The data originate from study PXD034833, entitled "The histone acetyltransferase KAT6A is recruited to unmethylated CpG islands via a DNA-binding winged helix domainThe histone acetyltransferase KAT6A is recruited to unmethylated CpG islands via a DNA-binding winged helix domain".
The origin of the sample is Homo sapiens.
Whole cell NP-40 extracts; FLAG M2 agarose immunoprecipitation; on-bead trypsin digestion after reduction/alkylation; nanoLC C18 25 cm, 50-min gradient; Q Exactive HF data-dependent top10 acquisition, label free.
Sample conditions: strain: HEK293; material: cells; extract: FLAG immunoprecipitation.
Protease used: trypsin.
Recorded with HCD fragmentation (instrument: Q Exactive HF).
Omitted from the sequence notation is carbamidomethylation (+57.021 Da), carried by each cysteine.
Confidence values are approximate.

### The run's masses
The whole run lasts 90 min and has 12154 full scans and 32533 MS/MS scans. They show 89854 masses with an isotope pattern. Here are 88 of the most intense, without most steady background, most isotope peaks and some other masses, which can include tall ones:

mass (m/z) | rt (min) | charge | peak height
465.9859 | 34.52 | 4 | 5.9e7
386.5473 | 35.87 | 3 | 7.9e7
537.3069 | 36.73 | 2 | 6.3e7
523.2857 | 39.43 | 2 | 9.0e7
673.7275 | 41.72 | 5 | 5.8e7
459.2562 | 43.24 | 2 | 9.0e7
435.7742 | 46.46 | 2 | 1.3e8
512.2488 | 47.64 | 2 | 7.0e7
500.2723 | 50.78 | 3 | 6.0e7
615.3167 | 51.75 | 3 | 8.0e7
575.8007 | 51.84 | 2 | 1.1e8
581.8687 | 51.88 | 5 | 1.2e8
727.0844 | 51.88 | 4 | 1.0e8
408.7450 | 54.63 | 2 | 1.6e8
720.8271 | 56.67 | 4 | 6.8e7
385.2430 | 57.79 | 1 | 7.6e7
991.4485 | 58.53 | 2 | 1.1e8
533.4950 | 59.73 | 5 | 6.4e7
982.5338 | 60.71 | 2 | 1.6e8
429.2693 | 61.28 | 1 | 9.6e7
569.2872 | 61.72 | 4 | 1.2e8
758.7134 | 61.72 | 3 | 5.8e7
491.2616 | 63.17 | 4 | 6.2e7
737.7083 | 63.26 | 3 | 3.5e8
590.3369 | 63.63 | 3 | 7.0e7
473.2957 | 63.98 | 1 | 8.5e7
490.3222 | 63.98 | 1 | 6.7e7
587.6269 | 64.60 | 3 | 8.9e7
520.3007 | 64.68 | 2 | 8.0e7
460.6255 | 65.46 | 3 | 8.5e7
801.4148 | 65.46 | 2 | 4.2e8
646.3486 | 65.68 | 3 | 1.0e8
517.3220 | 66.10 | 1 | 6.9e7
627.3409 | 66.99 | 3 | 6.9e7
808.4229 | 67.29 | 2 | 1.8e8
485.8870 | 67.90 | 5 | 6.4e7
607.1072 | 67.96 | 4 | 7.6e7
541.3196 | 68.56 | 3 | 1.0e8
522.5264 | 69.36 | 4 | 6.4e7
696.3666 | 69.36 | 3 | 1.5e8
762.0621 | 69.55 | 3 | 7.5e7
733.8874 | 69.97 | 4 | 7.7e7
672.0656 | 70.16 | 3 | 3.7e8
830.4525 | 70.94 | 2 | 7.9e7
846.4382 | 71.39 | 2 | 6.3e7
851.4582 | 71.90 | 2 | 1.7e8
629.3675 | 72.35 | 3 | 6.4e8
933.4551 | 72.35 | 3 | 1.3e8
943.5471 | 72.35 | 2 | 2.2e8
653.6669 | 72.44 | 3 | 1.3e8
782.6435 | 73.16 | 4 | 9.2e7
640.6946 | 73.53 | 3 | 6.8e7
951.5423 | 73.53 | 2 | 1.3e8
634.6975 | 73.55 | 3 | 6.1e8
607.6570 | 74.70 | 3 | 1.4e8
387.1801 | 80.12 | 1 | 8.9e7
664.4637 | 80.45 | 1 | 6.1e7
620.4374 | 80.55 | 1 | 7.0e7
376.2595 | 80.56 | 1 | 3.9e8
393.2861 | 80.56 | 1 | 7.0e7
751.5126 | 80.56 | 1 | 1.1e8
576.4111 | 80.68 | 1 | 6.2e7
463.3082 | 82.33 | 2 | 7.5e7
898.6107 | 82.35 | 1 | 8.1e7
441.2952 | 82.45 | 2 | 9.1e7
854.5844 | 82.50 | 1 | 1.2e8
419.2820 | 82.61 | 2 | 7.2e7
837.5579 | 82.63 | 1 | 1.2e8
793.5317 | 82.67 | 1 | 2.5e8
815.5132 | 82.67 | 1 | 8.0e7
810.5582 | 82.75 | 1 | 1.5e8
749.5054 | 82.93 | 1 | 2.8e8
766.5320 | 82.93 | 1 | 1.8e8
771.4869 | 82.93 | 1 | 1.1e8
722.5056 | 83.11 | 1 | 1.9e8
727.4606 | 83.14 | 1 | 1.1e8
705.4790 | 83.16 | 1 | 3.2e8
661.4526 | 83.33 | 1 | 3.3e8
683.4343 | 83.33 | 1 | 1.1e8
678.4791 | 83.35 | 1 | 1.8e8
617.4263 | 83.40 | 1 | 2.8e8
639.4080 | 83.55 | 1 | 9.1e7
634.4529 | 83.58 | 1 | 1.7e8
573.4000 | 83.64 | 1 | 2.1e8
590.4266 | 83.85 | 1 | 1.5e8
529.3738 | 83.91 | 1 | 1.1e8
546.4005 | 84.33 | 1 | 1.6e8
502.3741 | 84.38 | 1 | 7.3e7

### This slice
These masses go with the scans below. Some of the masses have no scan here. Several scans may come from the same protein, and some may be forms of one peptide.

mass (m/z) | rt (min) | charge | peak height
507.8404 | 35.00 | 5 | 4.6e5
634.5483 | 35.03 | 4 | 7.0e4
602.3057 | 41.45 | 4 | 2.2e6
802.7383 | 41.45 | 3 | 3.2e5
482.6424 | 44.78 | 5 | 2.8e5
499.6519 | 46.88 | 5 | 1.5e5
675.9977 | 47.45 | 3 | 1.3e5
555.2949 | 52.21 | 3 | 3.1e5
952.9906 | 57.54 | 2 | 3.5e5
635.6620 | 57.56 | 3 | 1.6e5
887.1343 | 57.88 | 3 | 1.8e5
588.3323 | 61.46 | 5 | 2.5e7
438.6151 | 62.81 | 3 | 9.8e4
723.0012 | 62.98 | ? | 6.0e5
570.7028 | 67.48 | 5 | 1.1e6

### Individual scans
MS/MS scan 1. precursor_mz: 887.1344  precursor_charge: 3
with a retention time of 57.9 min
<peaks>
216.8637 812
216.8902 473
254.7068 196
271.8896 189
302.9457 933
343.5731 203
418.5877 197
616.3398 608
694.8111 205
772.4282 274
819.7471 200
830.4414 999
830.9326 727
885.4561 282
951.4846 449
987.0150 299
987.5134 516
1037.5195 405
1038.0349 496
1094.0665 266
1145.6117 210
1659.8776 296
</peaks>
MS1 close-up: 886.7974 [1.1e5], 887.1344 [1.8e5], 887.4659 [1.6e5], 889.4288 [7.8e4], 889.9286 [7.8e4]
Fragment assignments: 616.34: y6; 772.43: y8; 830.44: y17^2; 885.46: y18-H2O^2; 951.48: y19^2; 987.02: y20^2; 987.51: y20^2 isotope; 1037.52: y21^2; 1094.07: y22^2; 1659.88: y17
Best match: LAWTLTANQPSSQATTSKGVPSAVSR with an M+1 precursor (90%)

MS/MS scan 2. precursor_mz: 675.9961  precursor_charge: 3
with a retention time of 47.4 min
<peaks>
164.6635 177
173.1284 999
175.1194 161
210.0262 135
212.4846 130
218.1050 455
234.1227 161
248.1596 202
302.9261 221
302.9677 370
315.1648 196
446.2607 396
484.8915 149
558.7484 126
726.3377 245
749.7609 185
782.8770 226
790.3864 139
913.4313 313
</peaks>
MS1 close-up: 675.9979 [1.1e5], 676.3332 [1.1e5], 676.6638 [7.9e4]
Fragment assignments: 173.13: a2; 248.16: y2; 315.16: b3; 446.26: y4; 726.34: y12^2; 782.88: y13^2; 790.39: y7; 913.43: y15^2
Best match: SINFLHQVCHDQTPTTK (90%)

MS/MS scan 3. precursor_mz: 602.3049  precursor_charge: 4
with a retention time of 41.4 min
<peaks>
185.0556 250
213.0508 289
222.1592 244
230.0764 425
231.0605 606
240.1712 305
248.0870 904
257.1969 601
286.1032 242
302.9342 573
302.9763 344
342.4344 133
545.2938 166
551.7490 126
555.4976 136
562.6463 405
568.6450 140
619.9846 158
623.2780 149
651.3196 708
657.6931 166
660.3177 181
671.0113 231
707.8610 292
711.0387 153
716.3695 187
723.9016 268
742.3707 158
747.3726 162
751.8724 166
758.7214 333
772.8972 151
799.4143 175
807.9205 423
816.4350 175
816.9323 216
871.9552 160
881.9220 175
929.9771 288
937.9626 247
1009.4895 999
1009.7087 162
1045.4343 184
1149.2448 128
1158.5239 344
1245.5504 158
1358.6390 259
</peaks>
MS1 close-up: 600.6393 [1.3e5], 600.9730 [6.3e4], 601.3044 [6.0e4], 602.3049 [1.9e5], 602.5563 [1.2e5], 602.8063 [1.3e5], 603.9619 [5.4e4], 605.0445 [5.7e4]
Fragment assignments: 230.08: y2-H2O; 231.06: y2-NH3; 240.17: b2-NH3; 248.09: y2; 257.20: b2; 619.98: b16^3; 651.32: b11^2; 707.86: b12^2; 742.37: b13-H2O^2; 758.72: b20^3; 799.41: b14-NH3^2; 807.92: b14^2
Best match: KKPSSEERETEISLKDSTLDN (90%)

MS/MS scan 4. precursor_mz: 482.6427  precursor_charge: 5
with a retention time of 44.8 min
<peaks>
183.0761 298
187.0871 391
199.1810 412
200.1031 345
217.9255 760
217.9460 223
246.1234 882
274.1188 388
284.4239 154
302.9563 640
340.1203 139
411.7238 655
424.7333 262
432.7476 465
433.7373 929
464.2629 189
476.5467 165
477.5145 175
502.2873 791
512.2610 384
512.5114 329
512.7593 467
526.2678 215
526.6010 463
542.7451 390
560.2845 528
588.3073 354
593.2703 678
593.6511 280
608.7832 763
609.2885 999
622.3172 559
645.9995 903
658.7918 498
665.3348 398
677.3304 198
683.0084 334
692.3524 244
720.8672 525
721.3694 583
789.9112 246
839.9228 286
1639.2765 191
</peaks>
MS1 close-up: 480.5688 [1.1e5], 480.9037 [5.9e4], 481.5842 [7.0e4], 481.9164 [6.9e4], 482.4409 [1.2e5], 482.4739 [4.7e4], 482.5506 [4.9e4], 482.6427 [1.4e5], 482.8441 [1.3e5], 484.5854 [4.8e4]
Fragment assignments: 246.12: a2; 274.12: b2; 502.29: y10^2; 526.60: y16^3; 560.28: y17^3; 588.31: y12^2; 608.78: b12-NH3^2; 609.29: b12-NH3^2 isotope; 622.32: y19^3; 646.00: y20^3; 692.35: y14^2; 720.87: y15^2; 721.37: y15^2 isotope; 839.92: y17^2
Best match: SWAQASVTHGAHGDGGRASSLLSR with an M+1 precursor (90%)

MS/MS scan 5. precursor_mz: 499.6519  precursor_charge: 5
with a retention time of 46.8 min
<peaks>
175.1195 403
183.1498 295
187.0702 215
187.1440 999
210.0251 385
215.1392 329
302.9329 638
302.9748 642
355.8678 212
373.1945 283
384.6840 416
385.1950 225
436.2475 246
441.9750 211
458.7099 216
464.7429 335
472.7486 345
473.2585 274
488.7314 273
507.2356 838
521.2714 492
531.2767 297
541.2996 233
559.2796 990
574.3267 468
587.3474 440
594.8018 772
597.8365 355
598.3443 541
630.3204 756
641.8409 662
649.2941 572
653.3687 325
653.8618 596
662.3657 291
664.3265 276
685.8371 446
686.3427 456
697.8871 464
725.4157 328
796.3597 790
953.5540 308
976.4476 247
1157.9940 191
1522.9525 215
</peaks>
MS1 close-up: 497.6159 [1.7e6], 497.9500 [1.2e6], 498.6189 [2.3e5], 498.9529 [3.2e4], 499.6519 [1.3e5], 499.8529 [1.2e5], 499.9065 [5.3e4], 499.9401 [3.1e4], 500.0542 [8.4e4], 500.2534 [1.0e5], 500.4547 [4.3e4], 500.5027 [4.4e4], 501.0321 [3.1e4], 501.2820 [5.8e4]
Fragment assignments: 175.12: y1; 373.19: y10^3; 464.74: y8-NH3^2; 473.26: y8^2; 488.73: b8-H2O^2; 559.28: y10^2; 574.33: y5; 594.80: y11^2; 630.32: y12^2; 649.29: b5; 685.84: y13-NH3^2; 686.34: y13-NH3^2 isotope; 796.36: b6; 976.45: b8-H2O
Best match: FSREEFPTLQAAGDQDKAAKER (90%)

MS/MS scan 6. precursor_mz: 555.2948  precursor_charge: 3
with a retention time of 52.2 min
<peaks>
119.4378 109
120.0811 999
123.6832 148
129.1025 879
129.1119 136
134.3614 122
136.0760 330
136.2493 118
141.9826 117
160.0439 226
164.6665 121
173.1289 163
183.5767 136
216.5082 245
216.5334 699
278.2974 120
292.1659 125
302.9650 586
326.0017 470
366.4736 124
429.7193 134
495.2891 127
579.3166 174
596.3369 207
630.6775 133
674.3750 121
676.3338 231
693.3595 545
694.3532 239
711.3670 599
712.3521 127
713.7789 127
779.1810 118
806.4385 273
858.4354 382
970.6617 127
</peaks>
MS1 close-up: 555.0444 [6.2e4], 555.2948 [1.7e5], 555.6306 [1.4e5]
Fragment assignments: 120.08: immonium F; 129.10: y1-H2O; 136.08: immonium Y; 292.17: b2; 429.72: y7^2; 495.29: y4; 579.32: b5; 596.34: y5; 676.33: b6-NH3; 693.36: b6; 694.35: y6-NH3; 711.37: y6; 806.44: b7; 858.44: y7
Best match: KYSSLNLFDTYKGK (99%)

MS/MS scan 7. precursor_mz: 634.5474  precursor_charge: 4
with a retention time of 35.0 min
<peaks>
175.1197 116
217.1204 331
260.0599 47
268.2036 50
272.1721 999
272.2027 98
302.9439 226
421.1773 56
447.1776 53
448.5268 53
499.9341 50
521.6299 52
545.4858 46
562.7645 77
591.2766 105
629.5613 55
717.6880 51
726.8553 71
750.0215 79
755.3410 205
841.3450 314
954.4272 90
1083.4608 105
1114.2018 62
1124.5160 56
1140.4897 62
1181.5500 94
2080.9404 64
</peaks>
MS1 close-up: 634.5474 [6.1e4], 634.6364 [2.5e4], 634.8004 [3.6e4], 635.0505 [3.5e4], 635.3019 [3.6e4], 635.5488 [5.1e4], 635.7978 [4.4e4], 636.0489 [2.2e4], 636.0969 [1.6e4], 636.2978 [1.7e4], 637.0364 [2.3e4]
Fragment assignments: 175.12: y1; 272.17: y2; 421.18: b9^2; 726.86: y13^2; 755.34: b22^3; 841.35: b9; 954.43: b10; 1083.46: b11; 1140.49: b12
Best match: DGGGRGPDELEGPDSKLHHGHDPR (90%)

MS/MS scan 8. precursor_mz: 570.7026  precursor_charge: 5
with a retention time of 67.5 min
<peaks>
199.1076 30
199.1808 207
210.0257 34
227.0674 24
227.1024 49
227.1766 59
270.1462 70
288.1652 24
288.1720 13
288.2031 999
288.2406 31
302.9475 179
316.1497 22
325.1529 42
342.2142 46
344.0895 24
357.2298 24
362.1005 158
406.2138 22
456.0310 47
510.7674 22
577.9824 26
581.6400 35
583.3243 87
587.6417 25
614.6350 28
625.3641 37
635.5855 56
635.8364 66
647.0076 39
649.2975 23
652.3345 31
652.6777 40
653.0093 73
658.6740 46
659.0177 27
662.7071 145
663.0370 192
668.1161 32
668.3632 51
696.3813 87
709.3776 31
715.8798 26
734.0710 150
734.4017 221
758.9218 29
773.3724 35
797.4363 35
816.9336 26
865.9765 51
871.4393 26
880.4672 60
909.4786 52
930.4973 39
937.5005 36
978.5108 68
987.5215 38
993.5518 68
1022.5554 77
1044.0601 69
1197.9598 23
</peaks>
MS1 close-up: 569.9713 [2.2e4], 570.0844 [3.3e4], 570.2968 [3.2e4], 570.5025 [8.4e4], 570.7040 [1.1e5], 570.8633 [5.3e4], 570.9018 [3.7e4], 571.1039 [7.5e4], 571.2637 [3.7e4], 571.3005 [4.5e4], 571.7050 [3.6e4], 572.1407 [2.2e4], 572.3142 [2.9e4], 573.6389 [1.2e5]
Fragment assignments: no assignments
Best match: none found

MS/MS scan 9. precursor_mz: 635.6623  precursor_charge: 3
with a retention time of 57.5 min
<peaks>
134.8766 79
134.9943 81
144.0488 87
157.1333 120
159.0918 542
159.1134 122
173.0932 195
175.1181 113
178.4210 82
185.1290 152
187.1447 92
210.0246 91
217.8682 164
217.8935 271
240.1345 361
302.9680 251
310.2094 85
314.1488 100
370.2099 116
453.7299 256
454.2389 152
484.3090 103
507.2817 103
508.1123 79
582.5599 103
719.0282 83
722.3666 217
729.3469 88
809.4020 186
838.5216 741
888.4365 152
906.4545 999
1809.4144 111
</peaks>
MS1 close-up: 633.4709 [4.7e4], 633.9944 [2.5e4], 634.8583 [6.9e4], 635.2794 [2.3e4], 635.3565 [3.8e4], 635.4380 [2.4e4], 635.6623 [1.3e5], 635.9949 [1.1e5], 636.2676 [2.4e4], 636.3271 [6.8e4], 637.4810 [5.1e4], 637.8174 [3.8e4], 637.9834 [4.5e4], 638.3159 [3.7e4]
Fragment assignments: 157.13: a2; 173.09: int. TA; 185.13: b2; 314.15: int. ANQ; 453.73: y9^2; 507.28: y5; 722.37: y7; 809.40: y8; 888.44: y9-H2O; 906.45: y9
Best match: LAWTLTANQPSSQATTSK (90%)

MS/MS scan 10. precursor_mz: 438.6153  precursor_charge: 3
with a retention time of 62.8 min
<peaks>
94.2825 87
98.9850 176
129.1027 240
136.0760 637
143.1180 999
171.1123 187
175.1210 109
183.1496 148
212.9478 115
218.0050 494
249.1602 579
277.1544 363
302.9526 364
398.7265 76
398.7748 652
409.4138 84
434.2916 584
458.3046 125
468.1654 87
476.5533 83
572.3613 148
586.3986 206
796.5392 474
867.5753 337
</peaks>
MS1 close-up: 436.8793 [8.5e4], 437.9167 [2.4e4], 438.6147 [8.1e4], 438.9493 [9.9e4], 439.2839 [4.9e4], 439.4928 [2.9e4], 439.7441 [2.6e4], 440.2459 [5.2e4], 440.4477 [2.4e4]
Fragment assignments: 136.08: immonium Y; 143.12: a2; 171.11: b2; 175.12: y1; 249.16: int. YI-CO; 277.15: int. YI; 398.77: y7^2; 434.29: y8^2; 458.30: y4; 572.36: y10^2; 586.40: y5; 796.54: y7; 867.58: y8
Best match: AVYIAPLKALVR (99%)

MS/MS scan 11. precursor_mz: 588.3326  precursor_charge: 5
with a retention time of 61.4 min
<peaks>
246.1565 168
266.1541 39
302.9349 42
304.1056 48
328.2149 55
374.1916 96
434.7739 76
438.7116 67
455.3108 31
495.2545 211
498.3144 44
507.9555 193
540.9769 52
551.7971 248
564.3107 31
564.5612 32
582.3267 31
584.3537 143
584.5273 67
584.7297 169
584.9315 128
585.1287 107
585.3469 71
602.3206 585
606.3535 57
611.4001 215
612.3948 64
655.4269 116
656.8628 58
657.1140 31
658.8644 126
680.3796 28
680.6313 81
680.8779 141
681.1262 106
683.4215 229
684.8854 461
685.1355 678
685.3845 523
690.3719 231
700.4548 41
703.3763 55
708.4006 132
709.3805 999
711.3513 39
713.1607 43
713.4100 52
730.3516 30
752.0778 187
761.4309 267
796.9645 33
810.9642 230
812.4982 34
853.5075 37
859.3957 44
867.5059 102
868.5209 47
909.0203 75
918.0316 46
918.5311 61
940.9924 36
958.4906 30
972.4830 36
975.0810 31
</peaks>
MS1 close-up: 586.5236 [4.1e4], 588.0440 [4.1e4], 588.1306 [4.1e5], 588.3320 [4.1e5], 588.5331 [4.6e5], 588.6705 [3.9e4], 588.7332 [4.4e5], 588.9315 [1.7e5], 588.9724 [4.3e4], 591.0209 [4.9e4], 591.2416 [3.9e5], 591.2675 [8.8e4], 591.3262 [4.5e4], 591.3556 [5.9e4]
Fragment assignments: 584.53: precursor-NH3^5; 584.73: precursor-NH3^5 isotope; 584.93: precursor-NH3^5 2nd isotope; 585.13: precursor-NH3^5 3rd isotope; 940.99: y16^2
Best match: LILQYLTPLGEYQELLPIFMQLGSR with an M+2 precursor (40%) or another sequence or form (60%)

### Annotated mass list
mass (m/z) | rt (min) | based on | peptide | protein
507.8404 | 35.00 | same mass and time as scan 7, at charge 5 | DGGGRGPDELEGPDSKLHHGHDPR | PRRC2A
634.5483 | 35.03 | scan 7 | DGGGRGPDELEGPDSKLHHGHDPR | PRRC2A
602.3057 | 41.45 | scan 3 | KKPSSEERETEISLKDSTLDN | PSIP1
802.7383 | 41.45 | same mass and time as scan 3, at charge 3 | KKPSSEERETEISLKDSTLDN | PSIP1
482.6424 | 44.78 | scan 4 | SWAQASVTHGAHGDGGRASSLLSR with an M+1 precursor | PRRC2A
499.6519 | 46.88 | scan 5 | FSREEFPTLQAAGDQDKAAKER | PRRC2A
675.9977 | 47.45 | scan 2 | SINFLHQVCHDQTPTTK | TUBGCP3
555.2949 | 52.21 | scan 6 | KYSSLNLFDTYKGK | PRRC2A
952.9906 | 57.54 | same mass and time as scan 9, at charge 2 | LAWTLTANQPSSQATTSK | TUBGCP3
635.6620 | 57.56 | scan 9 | LAWTLTANQPSSQATTSK | TUBGCP3
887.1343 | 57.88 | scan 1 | LAWTLTANQPSSQATTSKGVPSAVSR with an M+1 precursor | TUBGCP3
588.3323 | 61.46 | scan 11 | LILQYLTPLGEYQELLPIFMQLGSR with an M+2 precursor (only a guess) | DCAF1, if the peptide is right
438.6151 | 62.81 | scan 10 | AVYIAPLKALVR | ASCC3
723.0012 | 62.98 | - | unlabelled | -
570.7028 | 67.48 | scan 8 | unlabelled | -

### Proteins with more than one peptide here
- Scans 1, 2 and 9: 3 peptides of Gamma-tubulin complex component 3 (TUBGCP3, Q96CW5). These scans cover residues 203-228 and 489-505 of its 907 residues.
- Scans 4, 5, 6 and 7: 4 peptides of Protein PRRC2A (PRRC2A, P48634). These scans cover residues 16-29, 141-186 and 209-232 of its 2157 residues.